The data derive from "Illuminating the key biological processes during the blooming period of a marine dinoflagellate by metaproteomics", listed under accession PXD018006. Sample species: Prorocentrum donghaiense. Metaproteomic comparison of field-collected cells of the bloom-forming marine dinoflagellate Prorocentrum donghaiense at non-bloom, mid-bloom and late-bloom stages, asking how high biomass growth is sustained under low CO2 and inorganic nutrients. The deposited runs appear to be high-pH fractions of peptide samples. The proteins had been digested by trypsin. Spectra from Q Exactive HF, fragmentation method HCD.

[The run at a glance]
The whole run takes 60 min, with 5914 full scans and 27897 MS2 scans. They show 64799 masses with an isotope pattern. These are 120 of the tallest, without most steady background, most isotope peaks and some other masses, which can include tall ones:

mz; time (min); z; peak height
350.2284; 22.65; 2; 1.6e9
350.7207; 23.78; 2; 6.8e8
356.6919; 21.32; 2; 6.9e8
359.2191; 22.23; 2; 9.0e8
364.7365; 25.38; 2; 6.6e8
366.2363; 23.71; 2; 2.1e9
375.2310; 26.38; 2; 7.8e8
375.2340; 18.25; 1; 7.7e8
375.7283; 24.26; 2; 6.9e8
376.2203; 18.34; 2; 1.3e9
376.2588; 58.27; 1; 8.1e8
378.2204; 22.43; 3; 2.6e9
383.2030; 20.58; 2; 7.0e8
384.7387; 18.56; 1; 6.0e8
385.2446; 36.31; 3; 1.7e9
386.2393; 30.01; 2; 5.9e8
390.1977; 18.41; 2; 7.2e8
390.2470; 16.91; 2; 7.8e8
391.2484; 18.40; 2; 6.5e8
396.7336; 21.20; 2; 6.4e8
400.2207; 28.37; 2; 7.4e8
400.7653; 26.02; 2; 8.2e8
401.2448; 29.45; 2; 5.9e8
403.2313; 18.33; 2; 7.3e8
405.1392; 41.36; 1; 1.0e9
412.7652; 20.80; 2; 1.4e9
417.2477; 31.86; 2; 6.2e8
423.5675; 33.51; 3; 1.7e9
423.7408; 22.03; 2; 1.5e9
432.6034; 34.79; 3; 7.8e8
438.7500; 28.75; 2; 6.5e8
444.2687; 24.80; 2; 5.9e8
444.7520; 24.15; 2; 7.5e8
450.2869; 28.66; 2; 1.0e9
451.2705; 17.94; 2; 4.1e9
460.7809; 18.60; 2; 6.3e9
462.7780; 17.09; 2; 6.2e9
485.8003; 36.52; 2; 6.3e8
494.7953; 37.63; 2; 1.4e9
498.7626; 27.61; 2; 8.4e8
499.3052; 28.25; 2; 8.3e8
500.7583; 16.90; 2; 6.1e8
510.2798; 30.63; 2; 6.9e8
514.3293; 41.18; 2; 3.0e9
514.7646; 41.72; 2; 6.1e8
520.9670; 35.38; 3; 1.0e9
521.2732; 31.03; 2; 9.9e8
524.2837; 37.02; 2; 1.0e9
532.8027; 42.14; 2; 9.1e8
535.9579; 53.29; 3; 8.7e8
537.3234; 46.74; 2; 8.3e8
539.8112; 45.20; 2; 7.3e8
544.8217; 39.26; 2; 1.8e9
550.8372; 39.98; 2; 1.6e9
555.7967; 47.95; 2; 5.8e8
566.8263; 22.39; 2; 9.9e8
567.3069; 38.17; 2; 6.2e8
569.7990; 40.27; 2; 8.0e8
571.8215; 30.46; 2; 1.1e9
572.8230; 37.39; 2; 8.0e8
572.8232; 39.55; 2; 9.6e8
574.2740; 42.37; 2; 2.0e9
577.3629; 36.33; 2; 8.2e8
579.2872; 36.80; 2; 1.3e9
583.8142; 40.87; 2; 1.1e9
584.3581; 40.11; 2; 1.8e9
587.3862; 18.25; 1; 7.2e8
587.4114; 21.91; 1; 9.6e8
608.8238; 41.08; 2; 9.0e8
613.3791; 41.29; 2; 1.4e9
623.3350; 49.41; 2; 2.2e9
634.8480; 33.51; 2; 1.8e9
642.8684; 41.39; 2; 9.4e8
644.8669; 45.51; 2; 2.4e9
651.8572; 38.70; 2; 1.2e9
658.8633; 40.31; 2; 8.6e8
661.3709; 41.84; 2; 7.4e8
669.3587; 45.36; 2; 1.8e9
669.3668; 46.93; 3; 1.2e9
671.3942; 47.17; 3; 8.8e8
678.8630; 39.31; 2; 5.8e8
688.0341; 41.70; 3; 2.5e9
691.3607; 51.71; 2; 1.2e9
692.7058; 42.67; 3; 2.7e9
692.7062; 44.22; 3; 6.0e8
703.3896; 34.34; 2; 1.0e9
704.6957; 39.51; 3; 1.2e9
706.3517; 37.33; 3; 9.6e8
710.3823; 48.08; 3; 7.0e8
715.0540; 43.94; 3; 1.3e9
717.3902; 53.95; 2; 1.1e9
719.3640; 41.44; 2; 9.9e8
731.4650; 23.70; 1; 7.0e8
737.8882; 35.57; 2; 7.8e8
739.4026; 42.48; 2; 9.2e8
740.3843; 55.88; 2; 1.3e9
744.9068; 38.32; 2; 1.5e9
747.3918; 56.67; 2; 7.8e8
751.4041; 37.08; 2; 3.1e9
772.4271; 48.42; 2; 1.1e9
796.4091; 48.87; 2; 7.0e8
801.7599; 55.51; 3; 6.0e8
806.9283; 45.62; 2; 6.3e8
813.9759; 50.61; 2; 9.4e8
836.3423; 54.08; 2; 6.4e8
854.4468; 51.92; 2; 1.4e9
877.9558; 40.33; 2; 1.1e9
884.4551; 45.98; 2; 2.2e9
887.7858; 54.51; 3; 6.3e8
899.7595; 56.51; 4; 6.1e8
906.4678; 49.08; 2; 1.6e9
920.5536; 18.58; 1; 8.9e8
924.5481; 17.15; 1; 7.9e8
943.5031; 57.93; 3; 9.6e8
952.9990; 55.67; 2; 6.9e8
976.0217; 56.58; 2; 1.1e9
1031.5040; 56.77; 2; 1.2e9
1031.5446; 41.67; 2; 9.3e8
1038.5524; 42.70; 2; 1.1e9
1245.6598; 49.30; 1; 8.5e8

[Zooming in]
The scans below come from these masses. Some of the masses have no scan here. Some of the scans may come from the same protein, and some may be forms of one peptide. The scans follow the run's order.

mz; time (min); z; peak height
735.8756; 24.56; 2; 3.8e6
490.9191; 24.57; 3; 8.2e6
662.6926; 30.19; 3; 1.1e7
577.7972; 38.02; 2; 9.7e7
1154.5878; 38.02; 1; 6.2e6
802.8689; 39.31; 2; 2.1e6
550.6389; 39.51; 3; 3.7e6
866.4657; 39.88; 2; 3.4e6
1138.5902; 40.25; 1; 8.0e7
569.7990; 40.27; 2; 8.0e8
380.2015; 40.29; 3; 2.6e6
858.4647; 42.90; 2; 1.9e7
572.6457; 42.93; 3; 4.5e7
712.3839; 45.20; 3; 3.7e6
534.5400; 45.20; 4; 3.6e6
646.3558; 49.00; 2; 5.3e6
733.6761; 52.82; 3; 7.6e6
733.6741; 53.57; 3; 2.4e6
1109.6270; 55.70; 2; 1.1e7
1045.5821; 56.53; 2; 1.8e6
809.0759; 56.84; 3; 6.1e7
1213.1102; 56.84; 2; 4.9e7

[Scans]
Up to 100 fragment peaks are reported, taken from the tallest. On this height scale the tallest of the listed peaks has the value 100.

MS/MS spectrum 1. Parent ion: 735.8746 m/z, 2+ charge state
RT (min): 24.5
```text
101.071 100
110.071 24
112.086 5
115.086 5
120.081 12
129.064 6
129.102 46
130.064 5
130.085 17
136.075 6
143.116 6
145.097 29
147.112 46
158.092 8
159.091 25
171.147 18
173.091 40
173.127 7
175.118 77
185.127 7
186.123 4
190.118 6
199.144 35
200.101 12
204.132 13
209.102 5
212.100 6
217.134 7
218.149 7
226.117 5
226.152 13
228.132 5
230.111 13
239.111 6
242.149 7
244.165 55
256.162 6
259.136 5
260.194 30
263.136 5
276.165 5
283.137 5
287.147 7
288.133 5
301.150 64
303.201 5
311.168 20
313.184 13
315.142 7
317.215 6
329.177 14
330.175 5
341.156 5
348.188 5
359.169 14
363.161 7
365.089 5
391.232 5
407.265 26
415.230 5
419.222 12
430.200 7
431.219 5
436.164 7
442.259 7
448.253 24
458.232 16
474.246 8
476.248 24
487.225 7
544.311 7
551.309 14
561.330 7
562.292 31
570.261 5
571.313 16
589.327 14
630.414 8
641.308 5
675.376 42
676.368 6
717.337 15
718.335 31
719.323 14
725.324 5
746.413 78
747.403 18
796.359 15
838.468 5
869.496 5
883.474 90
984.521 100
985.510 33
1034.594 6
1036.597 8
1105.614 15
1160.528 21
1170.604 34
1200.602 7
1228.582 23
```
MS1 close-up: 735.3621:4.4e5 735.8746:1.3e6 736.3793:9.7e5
Fragment assignments: y1 +R = 175.118, y2 +T = 276.165, y4 +TA = 448.253, y5 +N = 562.292, y6 +I = 675.376, y7 +A = 746.413, y8 +H = 883.474, y9 +T = 984.521, y10 +W = 1170.604, b2 +TA = 173.091, b3 +Q = 301.150, b4 +W = 487.225, b6 +TH = 725.324, b7 +A = 796.359, y1-NH3 = 158.092, y2-NH3 = 259.136, y3-NH3 = 330.175, y4-NH3 = 431.219, y11-NH3++ = 641.308, b3-H2O = 283.137, b5-H2O = 570.261, a2 = 145.097, AI internal = 185.127, AQ internal = 200.101, HA internal = 209.102, IN internal = 228.132, TH internal = 239.111, QW-CO internal = 287.147, WT internal = 288.133, QW internal = 315.142, immonium Q = 101.071, immonium H = 110.071, immonium R-NH3 = 112.086, immonium W = 159.091
Assignment: TAQWTHAINTATR [near certain]

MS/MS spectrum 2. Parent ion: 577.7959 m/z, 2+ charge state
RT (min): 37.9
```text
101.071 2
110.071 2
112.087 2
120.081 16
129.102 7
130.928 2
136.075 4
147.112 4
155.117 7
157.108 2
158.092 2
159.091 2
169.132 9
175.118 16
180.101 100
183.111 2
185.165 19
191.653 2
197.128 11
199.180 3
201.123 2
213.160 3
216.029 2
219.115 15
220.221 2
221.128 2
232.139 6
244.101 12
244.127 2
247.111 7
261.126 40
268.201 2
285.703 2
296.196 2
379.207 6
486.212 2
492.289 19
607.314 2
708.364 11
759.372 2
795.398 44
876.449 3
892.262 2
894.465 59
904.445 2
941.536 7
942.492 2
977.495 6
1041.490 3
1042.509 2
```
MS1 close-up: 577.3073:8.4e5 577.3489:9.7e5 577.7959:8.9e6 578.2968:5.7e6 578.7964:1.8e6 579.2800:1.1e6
Fragment assignments: y1 +R = 175.118, y2 +G = 232.139, y3 +F = 379.207, y4 +L = 492.289, y5 +D = 607.314, y6 +T = 708.364, y7 +S = 795.398, y8 +V = 894.465, y9 +M[Oxidation] = 1041.490, b2 +IM[Oxidation] = 261.126, y1-H2O = 157.108, y1-NH3 = 158.092, y8-H2O = 876.449, y9-CH4SO = 977.495, b2-CH4SO = 197.128, b3-CH4SO = 296.196, M[Oxidation]V-CO internal = 219.115, M[Oxidation]V internal = 247.111, immonium R-NH3 = 112.087, immonium F = 120.081
Assignment: IM[Oxidation]VSTDLFGR [near certain]

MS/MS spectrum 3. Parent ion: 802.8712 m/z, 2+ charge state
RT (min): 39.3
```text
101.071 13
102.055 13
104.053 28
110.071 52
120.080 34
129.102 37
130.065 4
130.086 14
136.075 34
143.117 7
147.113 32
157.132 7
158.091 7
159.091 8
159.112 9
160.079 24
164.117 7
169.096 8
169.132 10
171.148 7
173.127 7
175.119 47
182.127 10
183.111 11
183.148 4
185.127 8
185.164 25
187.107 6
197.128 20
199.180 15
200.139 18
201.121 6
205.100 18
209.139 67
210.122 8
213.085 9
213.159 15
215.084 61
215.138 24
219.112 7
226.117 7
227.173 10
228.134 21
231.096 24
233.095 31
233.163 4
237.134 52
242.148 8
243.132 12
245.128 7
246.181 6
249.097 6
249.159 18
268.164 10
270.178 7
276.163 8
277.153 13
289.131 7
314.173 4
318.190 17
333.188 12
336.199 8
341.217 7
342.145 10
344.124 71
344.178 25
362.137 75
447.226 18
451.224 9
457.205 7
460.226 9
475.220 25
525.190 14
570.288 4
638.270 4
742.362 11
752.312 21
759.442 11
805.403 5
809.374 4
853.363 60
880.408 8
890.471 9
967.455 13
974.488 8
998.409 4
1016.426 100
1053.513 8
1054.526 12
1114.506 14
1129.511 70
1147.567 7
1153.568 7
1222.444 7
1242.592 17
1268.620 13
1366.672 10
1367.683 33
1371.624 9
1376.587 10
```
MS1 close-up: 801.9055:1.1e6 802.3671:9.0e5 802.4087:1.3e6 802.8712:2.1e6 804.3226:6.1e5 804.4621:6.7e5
Fragment assignments: y1 +R = 175.119, y2 +T = 276.163, y7 = 809.374, y8 +A = 880.408, y9 +S = 967.455, y10 +F = 1114.506, y12 +MM = 1376.587, b2 +QV = 228.134, y1-NH3 = 158.091, y9-H2O++ = 475.220, b2-H2O = 210.122, b3-NH3 = 342.145, a1 = 101.071, a2 = 200.139, immonium E = 102.055, immonium M = 104.053, immonium F = 120.080
Assignment: QVMMFSATMTAETR via the M+1 peak [likely]

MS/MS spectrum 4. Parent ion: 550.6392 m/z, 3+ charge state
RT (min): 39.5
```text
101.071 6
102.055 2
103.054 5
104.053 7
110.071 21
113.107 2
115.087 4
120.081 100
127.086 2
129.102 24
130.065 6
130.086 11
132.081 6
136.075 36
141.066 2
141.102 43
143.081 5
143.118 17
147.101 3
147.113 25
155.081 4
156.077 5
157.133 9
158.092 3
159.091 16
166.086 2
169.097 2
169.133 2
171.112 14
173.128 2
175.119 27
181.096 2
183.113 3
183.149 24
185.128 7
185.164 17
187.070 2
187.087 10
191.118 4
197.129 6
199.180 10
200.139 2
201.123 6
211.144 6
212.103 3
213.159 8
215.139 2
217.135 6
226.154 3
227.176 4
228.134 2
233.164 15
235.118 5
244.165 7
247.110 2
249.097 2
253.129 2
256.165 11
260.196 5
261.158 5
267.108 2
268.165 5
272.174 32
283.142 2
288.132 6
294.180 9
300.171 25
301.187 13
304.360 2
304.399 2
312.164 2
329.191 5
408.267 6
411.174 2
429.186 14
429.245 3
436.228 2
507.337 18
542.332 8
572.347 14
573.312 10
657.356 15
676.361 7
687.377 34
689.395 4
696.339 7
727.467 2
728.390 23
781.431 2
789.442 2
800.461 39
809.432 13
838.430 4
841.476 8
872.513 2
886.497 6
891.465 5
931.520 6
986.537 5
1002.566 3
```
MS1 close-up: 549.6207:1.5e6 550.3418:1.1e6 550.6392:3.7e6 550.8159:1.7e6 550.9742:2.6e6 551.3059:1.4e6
Fragment assignments: y1 +K = 147.113, y2 +P = 244.165, y3 +G = 301.187, y4 +Q = 429.245, y5 +L = 542.332, y6 +D = 657.356, y7 +A = 728.390, y8 +L = 841.476, b3 +YQH = 429.186, b6 +PIG = 696.339, b7 +I = 809.432, y1-H2O = 129.102, y1-NH3 = 130.086, y2-H2O = 226.154, b3-H2O = 411.174, a7 = 781.431, PIG internal = 268.165, QGP internal = 283.142, immonium Q = 101.071, immonium H = 110.071, immonium Y = 136.075
Assignment: YQHPIGILADLQGPK [near certain]

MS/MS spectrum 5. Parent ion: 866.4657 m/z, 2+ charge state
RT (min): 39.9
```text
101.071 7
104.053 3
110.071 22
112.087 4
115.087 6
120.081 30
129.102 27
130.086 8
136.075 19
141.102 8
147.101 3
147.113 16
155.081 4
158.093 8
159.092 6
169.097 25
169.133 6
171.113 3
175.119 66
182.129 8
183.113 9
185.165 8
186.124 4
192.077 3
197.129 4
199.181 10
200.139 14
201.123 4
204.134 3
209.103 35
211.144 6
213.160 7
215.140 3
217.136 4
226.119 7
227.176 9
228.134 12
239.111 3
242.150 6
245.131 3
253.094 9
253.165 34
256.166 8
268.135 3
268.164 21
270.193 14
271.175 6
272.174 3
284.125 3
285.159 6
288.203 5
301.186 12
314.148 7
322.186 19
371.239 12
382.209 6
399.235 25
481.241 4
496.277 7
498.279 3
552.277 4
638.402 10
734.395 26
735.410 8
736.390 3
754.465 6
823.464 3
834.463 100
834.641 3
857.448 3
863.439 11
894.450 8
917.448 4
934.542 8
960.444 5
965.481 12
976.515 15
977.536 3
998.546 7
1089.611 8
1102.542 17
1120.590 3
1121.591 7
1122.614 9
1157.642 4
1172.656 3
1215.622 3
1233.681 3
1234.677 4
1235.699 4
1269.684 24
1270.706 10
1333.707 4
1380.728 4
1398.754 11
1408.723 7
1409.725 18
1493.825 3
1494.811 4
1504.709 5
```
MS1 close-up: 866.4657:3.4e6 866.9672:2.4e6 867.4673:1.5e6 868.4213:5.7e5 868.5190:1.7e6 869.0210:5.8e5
Fragment assignments: y1 +R = 175.119, y2 +L = 288.203, y6 = 734.395, y7 +E = 863.439, y8 +L = 976.515, y9 +I = 1089.611, y11 +PM[Oxidation] = 1333.707, b2 +IR = 270.193, b3 +E = 399.235, b8 = 998.546, y1-NH3 = 158.093, y2-NH3 = 271.175, b2-NH3 = 253.165, b3-NH3 = 382.209, b8-CH4SO = 934.542, b12-CH4SO = 1380.728, a3 = 371.239, precursor-CH4SO++ = 834.463, precursor-H2O++ = 857.448, immonium M = 104.053, immonium R-NH3 = 112.087, immonium F = 120.081
Assignment: IREPM[Oxidation]ILEANNFLR [near certain]

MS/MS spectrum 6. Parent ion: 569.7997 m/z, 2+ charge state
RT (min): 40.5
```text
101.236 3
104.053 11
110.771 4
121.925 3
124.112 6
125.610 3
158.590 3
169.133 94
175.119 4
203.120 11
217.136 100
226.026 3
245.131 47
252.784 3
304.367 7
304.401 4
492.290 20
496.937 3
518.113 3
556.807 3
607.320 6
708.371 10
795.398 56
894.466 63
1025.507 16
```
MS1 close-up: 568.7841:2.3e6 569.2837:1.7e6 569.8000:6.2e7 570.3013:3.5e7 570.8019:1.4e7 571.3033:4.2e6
Compared with scan 2, the neutral mass is about 15.99 Da lighter. The peaks in common include that scan's y1, y4, y5, y6, y7 and y8. Shifted by that mass: that scan's b2 to 245.131, y9 to 1025.507.
Fragment assignments: y1 +R = 175.119, y4 +LFG = 492.290, y5 +D = 607.320, y6 +T = 708.371, y7 +S = 795.398, y8 +V = 894.466, y9 +M = 1025.507, b2 +IM = 245.131, a2 = 217.136, immonium M = 104.053
Assignment: IMVSTDLFGR [near certain]

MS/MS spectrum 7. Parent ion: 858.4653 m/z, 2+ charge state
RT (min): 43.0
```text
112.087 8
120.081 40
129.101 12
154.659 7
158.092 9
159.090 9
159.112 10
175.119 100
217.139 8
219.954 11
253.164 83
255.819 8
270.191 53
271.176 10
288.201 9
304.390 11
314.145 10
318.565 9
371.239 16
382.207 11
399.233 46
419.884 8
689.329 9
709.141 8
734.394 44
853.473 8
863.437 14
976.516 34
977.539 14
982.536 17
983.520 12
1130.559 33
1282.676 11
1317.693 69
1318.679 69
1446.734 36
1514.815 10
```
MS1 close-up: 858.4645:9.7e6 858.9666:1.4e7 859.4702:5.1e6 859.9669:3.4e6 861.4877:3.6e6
Compared with scan 5, the neutral mass is about 16.00 Da lighter. Recurring here: scan 5's b2, b3, y1, y2, y6, y7 and y8. Shifted by that mass: scan 5's b8 to 982.536, y11 to 1317.693.
Fragment assignments: y1 +R = 175.119, y2 +L = 288.201, y6 = 734.394, y7 +E = 863.437, y8 +L = 976.516, y11 +PMI = 1317.693, y12 +E = 1446.734, b2 +IR = 270.191, b3 +E = 399.233, b8 = 982.536, y1-NH3 = 158.092, y2-NH3 = 271.176, b2-NH3 = 253.164, b3-NH3 = 382.207, a3 = 371.239, immonium R-NH3 = 112.087, immonium F = 120.081
Assignment: IREPMILEANNFLR [near certain]

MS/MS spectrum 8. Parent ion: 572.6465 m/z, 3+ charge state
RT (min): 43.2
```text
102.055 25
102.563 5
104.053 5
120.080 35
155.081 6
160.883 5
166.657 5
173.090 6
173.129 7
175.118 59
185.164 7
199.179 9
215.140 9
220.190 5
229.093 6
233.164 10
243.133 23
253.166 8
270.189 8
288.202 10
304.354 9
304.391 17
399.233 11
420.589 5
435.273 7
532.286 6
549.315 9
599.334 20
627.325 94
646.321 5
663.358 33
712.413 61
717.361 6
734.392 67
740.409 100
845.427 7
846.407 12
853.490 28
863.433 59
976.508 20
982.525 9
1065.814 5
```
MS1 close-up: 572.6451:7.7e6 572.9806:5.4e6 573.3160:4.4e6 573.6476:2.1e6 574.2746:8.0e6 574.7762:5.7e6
Same neutral mass as scan 7, at another charge and at about the same time. The peaks in common include scan 7's b2, b3, b8, y1, y2, y6, y7 and y8.
Fragment assignments: y1 +R = 175.118, y2 +L = 288.202, y3 +F = 435.273, y4 +N = 549.315, y5 +N = 663.358, y6 +A = 734.392, y7 +E = 863.433, y8 +L = 976.508, b2 +IR = 270.189, b3 +E = 399.233, b5 +PM = 627.325, b6 +I = 740.409, b7 +L = 853.490, b8 +E = 982.525, y4-NH3 = 532.286, y5-NH3 = 646.321, y6-NH3 = 717.361, y7-H2O = 845.427, y7-NH3 = 846.407, b2-NH3 = 253.166, a5 = 599.334, a6 = 712.413, LE-CO internal = 215.140, NN internal = 229.093, LE internal = 243.133, immonium E = 102.055, immonium M = 104.053, immonium F = 120.080
Assignment: IREPMILEANNFLR [near certain]

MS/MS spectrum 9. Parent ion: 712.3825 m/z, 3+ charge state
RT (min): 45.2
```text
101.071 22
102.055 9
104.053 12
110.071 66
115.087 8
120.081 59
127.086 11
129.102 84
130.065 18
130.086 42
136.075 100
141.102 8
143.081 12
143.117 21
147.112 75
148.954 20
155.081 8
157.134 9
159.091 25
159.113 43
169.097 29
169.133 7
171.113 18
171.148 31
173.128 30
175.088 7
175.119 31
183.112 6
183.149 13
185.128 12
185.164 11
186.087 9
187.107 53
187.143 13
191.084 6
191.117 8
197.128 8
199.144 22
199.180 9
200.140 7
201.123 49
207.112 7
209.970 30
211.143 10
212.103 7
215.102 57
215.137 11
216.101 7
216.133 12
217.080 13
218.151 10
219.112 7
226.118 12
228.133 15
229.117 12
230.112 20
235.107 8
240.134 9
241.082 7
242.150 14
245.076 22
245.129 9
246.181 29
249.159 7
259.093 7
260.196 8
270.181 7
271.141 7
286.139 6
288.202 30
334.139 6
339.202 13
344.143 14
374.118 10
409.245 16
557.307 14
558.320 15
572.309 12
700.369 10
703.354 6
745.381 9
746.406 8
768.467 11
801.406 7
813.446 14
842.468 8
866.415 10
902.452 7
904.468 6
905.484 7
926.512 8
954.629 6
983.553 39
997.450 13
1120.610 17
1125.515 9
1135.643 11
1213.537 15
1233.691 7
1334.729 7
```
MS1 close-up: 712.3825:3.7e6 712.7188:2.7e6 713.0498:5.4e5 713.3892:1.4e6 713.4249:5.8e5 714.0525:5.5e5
Fragment assignments: y1 +K = 147.112, y2 +V = 246.181, y3 +Y = 409.245, y4 +Y = 572.309, y5 +Q = 700.369, y6 +L = 813.446, y8 +GL = 983.553, y9 +H = 1120.610, y10 +L = 1233.691, y11 +T = 1334.729, b2 +VD = 215.102, b3 +E = 344.143, b7 = 801.406, b8 +T = 902.452, y1-H2O = 129.102, y1-NH3 = 130.086, a2 = 187.107, DEE internal = 374.118, immonium Q = 101.071, immonium E = 102.055, immonium H = 110.071, immonium Y = 136.075
Assignment: VDEESKLTLHGLLQYYVK [near certain]

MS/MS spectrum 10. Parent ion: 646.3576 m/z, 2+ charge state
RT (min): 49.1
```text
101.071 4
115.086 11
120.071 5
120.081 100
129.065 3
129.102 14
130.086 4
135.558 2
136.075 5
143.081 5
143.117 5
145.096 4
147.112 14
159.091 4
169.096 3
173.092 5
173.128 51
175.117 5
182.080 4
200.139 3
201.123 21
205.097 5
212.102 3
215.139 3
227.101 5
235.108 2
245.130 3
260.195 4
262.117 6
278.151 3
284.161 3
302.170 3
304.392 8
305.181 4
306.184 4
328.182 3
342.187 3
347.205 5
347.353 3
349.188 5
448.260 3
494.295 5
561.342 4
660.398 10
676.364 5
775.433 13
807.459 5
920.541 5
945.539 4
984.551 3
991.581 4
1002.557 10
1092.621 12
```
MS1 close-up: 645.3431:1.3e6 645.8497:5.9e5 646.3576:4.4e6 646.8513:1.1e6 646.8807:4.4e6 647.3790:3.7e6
Fragment assignments: y1 +K = 147.112, y2 +M = 278.151, y3 +A = 349.188, y4 +V = 448.260, y5 +I = 561.342, y6 +D = 676.364, y7 +V = 775.433, y9 +GI = 945.539, y10 +G = 1002.557, b2 +AA = 143.081, y1-H2O = 129.102, y1-NH3 = 130.086, y10-H2O = 984.551, a2 = 115.086, FG internal = 205.097, FGG internal = 262.117, IVD internal = 328.182, immonium F = 120.081
Assignment: AAFGGIVDIVAMK [near certain]

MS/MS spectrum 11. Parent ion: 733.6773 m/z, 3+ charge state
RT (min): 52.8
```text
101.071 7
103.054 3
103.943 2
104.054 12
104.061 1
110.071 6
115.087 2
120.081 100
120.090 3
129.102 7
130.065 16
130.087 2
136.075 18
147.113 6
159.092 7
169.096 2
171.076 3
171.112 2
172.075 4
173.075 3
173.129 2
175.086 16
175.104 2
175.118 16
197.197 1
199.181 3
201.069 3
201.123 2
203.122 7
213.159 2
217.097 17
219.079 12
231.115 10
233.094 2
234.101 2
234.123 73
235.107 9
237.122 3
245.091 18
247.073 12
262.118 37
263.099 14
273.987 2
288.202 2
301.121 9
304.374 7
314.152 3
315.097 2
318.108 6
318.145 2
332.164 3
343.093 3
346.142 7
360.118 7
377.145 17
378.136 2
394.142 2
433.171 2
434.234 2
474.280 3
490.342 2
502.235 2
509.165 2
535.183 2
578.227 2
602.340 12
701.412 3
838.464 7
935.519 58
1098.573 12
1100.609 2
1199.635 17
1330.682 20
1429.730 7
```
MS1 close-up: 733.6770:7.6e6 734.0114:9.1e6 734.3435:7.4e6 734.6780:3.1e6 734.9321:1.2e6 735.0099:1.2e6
Fragment assignments: y1 +R = 175.118, y2 +L = 288.202, y3 +W = 474.280, y4 +Q = 602.340, y5 +V = 701.412, y6 +H = 838.464, y7 +P = 935.519, y8 +Y = 1098.573, y9 +T = 1199.635, y10 +M = 1330.682, y11 +V = 1429.730, b2 +NF = 262.118, b3 +D = 377.145, b2-NH3 = 245.091, b3-NH3 = 360.118, a2 = 234.123, MV-CO internal = 203.122, N[Deamidated]M-CO internal = 219.079, MV internal = 231.115, MT internal = 233.094, N[Deamidated]M internal = 247.073, VMT-H2O internal = 314.152, VMT internal = 332.164, N[Deamidated]MV internal = 346.142, FN[Deamidated]M internal = 394.142, DFN[Deamidated]M internal = 509.165, immonium Q = 101.071, immonium M = 104.054, immonium H = 110.071, immonium F = 120.081, immonium Y = 136.075, immonium W = 159.092
Assignment: NFDFN[Deamidated]MVMTYPHVQWLR [likely] or NFDFNMVMTYPHVQWLR via the M+1 peak [long shot]
The extra dalton could be deamidation or an isotope peak.

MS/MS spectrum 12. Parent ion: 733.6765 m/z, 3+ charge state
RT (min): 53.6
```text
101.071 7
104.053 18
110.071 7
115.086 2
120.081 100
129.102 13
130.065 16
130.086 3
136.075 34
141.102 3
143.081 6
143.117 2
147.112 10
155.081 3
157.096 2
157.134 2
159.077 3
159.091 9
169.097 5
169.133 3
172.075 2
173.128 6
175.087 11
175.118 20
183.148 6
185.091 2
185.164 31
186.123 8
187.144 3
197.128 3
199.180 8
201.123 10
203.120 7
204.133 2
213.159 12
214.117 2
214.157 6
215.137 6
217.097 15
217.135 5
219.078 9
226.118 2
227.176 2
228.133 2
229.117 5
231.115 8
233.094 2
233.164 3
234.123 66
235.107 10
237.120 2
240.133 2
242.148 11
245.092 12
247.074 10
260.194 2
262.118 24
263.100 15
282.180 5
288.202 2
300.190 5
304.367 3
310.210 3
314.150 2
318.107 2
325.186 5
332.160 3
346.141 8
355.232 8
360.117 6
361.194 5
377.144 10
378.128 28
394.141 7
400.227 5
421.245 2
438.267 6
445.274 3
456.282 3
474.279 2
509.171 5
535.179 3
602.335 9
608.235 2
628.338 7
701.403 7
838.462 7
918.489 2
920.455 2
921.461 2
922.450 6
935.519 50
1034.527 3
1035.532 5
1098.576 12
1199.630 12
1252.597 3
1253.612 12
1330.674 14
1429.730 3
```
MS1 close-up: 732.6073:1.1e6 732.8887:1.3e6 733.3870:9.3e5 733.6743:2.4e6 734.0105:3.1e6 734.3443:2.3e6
Fragment assignments: y1 +R = 175.118, y2 +L = 288.202, y3 +W = 474.279, y4 +Q = 602.335, y5 +V = 701.403, y6 +H = 838.462, y7 +P = 935.519, y8 +Y = 1098.576, y9 +T = 1199.630, y10 +M = 1330.674, y11 +V = 1429.730, b2 +NF = 262.118, b3 +D = 377.144, y7-NH3 = 918.489, b2-NH3 = 245.092, b3-NH3 = 360.117, a2 = 234.123, MV-CO internal = 203.120, N[Deamidated]M-CO internal = 219.078, VQ internal = 228.133, MV internal = 231.115, MT internal = 233.094, FD-CO internal = 235.107, N[Deamidated]M internal = 247.074, FD internal = 263.100, VMT-H2O internal = 314.150, VMT internal = 332.160, N[Deamidated]MV internal = 346.141, DFN[Deamidated] internal = 378.128, FN[Deamidated]M internal = 394.141, DFN[Deamidated]M internal = 509.171, immonium Q = 101.071, immonium M = 104.053, immonium H = 110.071, immonium F = 120.081, immonium Y = 136.075, immonium W = 159.091
Assignment: NFDFN[Deamidated]MVMTYPHVQWLR [likely] or N[Deamidated]FDFNMVMTYPHVQWLR [long shot]
Same sequence; the site is what is uncertain.

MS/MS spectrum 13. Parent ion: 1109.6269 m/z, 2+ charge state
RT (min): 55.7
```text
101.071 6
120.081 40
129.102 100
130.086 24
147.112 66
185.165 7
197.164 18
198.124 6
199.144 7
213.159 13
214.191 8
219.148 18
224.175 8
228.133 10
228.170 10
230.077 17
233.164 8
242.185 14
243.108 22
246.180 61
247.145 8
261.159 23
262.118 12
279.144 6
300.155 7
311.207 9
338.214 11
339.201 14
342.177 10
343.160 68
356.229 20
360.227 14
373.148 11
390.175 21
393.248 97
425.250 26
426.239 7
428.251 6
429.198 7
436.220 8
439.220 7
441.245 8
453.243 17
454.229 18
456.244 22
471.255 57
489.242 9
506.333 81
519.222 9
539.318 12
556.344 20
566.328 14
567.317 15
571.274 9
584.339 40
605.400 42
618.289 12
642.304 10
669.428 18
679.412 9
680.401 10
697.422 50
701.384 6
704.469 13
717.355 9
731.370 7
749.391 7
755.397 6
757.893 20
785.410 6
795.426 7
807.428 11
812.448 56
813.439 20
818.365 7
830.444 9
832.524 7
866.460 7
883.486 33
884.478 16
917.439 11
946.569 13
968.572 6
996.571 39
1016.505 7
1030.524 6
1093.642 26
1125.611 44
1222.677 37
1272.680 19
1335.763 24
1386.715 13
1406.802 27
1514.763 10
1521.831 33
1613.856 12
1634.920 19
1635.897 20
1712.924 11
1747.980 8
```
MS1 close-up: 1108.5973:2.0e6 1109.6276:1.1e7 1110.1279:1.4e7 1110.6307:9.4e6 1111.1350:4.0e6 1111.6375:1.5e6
Fragment assignments: y1 +K = 147.112, y2 +V = 246.180, y3 +F = 393.248, y4 +I = 506.333, y5 +V = 605.400, y6 +V = 704.469, y7 +Q = 832.524, y8 +N = 946.569, y9 +F = 1093.642, y10 +E = 1222.677, y11 +L = 1335.763, y12 +A = 1406.802, y13 +D = 1521.831, y14 +L = 1634.920, y15 +L = 1747.980, b2 +KL = 242.185, b3 +N = 356.229, b4 +D = 471.255, b5 +L = 584.339, b6 +L = 697.422, b7 +D = 812.448, b8 +A = 883.486, b9 +L = 996.571, b10 +E = 1125.611, b11 +F = 1272.680, b12 +N = 1386.715, b13++ +Q = 757.893, b14 +V = 1613.856, b14++ = 807.428, b15 +V = 1712.924, y1-H2O = 129.102, y1-NH3 = 130.086, y2-H2O = 228.170, b2-H2O = 224.175, b3-H2O = 338.214, b3-NH3 = 339.201, b4-H2O = 453.243, b4-NH3 = 454.229, b5-H2O = 566.328, b5-NH3 = 567.317, b6-H2O = 679.412, b6-NH3 = 680.401, b7-NH3 = 795.426, b8-NH3 = 866.460, a2 = 214.191, a5 = 556.344, a6 = 669.428, a9 = 968.572, VI-CO internal = 185.165, VV internal = 199.144, VI internal = 213.159, FV-CO internal = 219.148, LN internal = 228.133, ND internal = 230.077, IF-CO internal = 233.164, NQ internal = 243.108, FV internal = 247.145, IF internal = 261.159, FN internal = 262.118, LDA internal = 300.155, NQV internal = 342.177, LND internal = 343.160, VIF internal = 360.227, FNQ internal = 390.175, DALE internal = 429.198, NQVV internal = 441.245, LNDL internal = 456.244, FNQV internal = 489.242, EFNQ internal = 519.222, immonium Q = 101.071, immonium F = 120.081
Assignment: KLNDLLDALEFNQVVIFVK [near certain]

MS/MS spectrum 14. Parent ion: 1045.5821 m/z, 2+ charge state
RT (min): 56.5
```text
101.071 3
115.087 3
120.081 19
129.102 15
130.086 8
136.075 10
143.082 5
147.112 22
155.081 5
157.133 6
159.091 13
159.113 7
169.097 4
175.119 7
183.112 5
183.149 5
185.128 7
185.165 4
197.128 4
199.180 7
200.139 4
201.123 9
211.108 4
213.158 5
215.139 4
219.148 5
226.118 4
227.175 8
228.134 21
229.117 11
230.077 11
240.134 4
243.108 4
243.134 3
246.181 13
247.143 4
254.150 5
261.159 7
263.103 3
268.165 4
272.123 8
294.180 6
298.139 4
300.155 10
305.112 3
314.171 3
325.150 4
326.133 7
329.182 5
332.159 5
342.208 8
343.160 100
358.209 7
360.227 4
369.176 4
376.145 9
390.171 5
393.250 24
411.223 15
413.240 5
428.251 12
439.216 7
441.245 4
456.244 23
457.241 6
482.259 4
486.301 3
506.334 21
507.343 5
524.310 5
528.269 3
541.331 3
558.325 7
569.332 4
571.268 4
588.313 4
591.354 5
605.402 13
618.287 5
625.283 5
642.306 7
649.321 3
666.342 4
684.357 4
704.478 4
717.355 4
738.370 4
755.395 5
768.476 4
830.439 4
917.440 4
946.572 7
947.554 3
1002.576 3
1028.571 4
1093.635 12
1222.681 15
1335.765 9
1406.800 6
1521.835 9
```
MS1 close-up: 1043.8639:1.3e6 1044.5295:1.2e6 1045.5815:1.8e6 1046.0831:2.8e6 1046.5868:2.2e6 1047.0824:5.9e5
Compared with scan 13, the neutral mass is about 128.09 Da lighter. Shared peaks include scan 13's y5, y6, y8, y9, y10, y11, y12 and y13. Moved by the same mass: scan 13's b3 to 228.134 (b2 here), b4 to 343.160 (b3 here), b5 to 456.244 (b4 here), b6 to 569.332 (b5 here), b7 to 684.357 (b6 here).
Fragment assignments: y1 +K = 147.112, y2 +V = 246.181, y3 +F = 393.250, y4 +I = 506.334, y5 +V = 605.402, y6 +V = 704.478, y8 +NQ = 946.572, y9 +F = 1093.635, y10 +E = 1222.681, y11 +L = 1335.765, y12 +A = 1406.800, y13 +D = 1521.835, b2 +LN = 228.134, b3 +D = 343.160, b4 +L = 456.244, b5 +L = 569.332, b6 +D = 684.357, b7 +A = 755.395, y1-H2O = 129.102, y1-NH3 = 130.086, b2-NH3 = 211.108, b3-H2O = 325.150, b3-NH3 = 326.133, b4-NH3 = 439.216, b6-H2O = 666.342, b7-NH3 = 738.370, a2 = 200.139, a4 = 428.251, a5 = 541.331, AL-CO internal = 157.133, AL internal = 185.128, VI-CO internal = 185.165, LL-CO internal = 199.180, DL-CO internal = 201.123, VI internal = 213.158, LE-CO internal = 215.139, FV-CO internal = 219.148, LL internal = 227.175, DL internal = 229.117, ND internal = 230.077, NQ internal = 243.108, LE internal = 243.134, FV internal = 247.143, IF internal = 261.159, LDA internal = 300.155, ALE internal = 314.171, VIF internal = 360.227, LLDA internal = 413.240, NQVV internal = 441.245, immonium Q = 101.071, immonium F = 120.081
Assignment: LNDLLDALEFNQVVIFVK [near certain]

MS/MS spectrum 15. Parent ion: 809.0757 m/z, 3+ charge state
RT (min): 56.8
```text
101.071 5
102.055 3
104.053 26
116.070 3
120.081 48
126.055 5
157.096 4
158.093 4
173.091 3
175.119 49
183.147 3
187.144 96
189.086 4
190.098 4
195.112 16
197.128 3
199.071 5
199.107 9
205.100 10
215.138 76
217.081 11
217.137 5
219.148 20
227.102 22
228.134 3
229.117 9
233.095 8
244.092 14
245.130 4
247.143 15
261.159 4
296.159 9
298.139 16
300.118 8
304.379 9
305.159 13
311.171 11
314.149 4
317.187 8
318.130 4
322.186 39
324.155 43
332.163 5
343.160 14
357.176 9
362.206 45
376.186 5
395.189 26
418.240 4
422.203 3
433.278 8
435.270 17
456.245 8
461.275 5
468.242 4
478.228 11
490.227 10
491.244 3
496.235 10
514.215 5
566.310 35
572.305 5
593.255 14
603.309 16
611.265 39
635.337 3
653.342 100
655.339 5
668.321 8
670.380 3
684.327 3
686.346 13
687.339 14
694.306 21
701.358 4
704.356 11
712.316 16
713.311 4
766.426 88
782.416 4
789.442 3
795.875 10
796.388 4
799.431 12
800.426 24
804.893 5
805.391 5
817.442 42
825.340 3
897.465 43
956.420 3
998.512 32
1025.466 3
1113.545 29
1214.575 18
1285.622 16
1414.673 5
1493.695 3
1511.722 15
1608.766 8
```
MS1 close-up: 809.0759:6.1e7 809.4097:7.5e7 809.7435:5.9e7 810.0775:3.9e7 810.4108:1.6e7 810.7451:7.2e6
Fragment assignments: y1 +R = 175.119, y2 +F = 322.186, y3 +L = 435.270, y4 +M = 566.310, y5 +S = 653.342, y6 +L = 766.426, y7 +M = 897.465, y8 +T = 998.512, y9 +D = 1113.545, y11 +AT = 1285.622, y12 +E = 1414.673, y13 +P = 1511.722, y14 +P = 1608.766, y14++ = 804.893, b2 +TL = 215.138, b3 +F = 362.206, b4 +V = 461.275, b6 +EN = 704.356, b7 +L = 817.442, y1-NH3 = 158.093, y2-NH3 = 305.159, y3-NH3 = 418.240, y5-H2O = 635.337, y8-NH3++ = 491.244, y13-H2O = 1493.695, b2-H2O = 197.128, b5-H2O = 572.305, b6-H2O = 686.346, b6-NH3 = 687.339, b7-H2O = 799.431, a2 = 187.144, a4 = 433.278, AT internal = 173.091, TD-CO internal = 189.086, PP internal = 195.112, TD-H2O internal = 199.071, PE-CO internal = 199.107, TM-CO internal = 205.100, TD internal = 217.081, ML-CO internal = 217.137, FV-CO internal = 219.148, PE internal = 227.102, NL internal = 228.134, VE internal = 229.117, TM internal = 233.095, EN internal = 244.092, ML internal = 245.130, FV internal = 247.143, LF internal = 261.159, PEA internal = 298.139, TDT-H2O internal = 300.118, TDT internal = 318.130, PPE internal = 324.155, MLS internal = 332.163, VEN internal = 343.160, ENL internal = 357.176, FVE internal = 376.186, PPEA internal = 395.189, VENL internal = 456.245, FVEN internal = 490.227, PPEAT internal = 496.235, PEATD internal = 514.215, PPEATD internal = 611.265, immonium E = 102.055, immonium M = 104.053, immonium F = 120.081, y14++ 13C = 805.391
Assignment: TLFVENLPPEATDTMLSMLFR [near certain]

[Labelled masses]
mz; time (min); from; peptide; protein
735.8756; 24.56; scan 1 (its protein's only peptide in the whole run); TAQWTHAINTATR; Peptidylprolyl isomerase (A0ABN9W066) (rests on one peptide)
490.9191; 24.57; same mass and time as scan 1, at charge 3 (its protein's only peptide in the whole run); TAQWTHAINTATR; Peptidylprolyl isomerase (A0ABN9W066) (rests on one peptide)
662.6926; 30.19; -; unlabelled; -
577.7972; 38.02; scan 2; IM[Oxidation]VSTDLFGR; RNA helicase (A0ABN9V7N2)
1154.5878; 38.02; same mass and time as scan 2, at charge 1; IM[Oxidation]VSTDLFGR; RNA helicase (A0ABN9V7N2)
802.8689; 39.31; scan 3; QVMMFSATMTAETR via the M+1 peak (uncertain); RNA helicase (A0ABN9V7N2), if the peptide is right
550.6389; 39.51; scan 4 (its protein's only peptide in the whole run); YQHPIGILADLQGPK; Pyruvate kinase (A0ABN9SX25) (rests on one peptide)
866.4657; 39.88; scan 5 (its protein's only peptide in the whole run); IREPM[Oxidation]ILEANNFLR; Protein kinase domain-containing protein (A0ABN9U7B0) (rests on one peptide)
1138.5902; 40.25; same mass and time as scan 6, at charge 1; IMVSTDLFGR; RNA helicase (A0ABN9V7N2)
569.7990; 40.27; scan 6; IMVSTDLFGR; RNA helicase (A0ABN9V7N2)
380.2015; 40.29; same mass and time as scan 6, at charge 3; IMVSTDLFGR; RNA helicase (A0ABN9V7N2)
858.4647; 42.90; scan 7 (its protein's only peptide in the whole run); IREPMILEANNFLR; Protein kinase domain-containing protein (A0ABN9U7B0) (rests on one peptide)
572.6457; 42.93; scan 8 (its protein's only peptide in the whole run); IREPMILEANNFLR; Protein kinase domain-containing protein (A0ABN9U7B0) (rests on one peptide)
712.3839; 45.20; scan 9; VDEESKLTLHGLLQYYVK; RNA helicase (A0ABN9V7N2)
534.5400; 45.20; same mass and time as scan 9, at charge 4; VDEESKLTLHGLLQYYVK; RNA helicase (A0ABN9V7N2)
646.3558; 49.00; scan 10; AAFGGIVDIVAMK; RRM domain-containing protein (A0ABN9QTI7)
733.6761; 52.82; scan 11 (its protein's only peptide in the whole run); NFDFN[Deamidated]MVMTYPHVQWLR (uncertain); Rieske domain-containing protein (A0ABN9PUA5) (rests on one peptide)
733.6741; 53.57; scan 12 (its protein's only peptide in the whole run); NFDFN[Deamidated]MVMTYPHVQWLR (site uncertain); Rieske domain-containing protein (A0ABN9PUA5) (rests on one peptide)
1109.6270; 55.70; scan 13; KLNDLLDALEFNQVVIFVK; RNA helicase (A0ABN9V7N2)
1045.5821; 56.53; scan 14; LNDLLDALEFNQVVIFVK; RNA helicase (A0ABN9V7N2)
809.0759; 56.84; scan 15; TLFVENLPPEATDTMLSMLFR; RRM domain-containing protein (A0ABN9QTI7)
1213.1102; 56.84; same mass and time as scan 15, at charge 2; TLFVENLPPEATDTMLSMLFR; RRM domain-containing protein (A0ABN9QTI7)

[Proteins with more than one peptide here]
- Scans 2, 6, 9, 13 and 14: 4 peptides of RNA helicase (PCOR1329_LOCUS55452, A0ABN9V7N2, Prorocentrum cordatum). These scans cover residues 245-262, 271-289 and 351-360 of its 437 residues. Scan 3 may belong here too.
- Scans 10 and 15: 2 peptides of RRM domain-containing protein (PCOR1329_LOCUS14800, A0ABN9QTI7, Prorocentrum cordatum). These scans cover residues 38-50 and 183-203 of its 255 residues.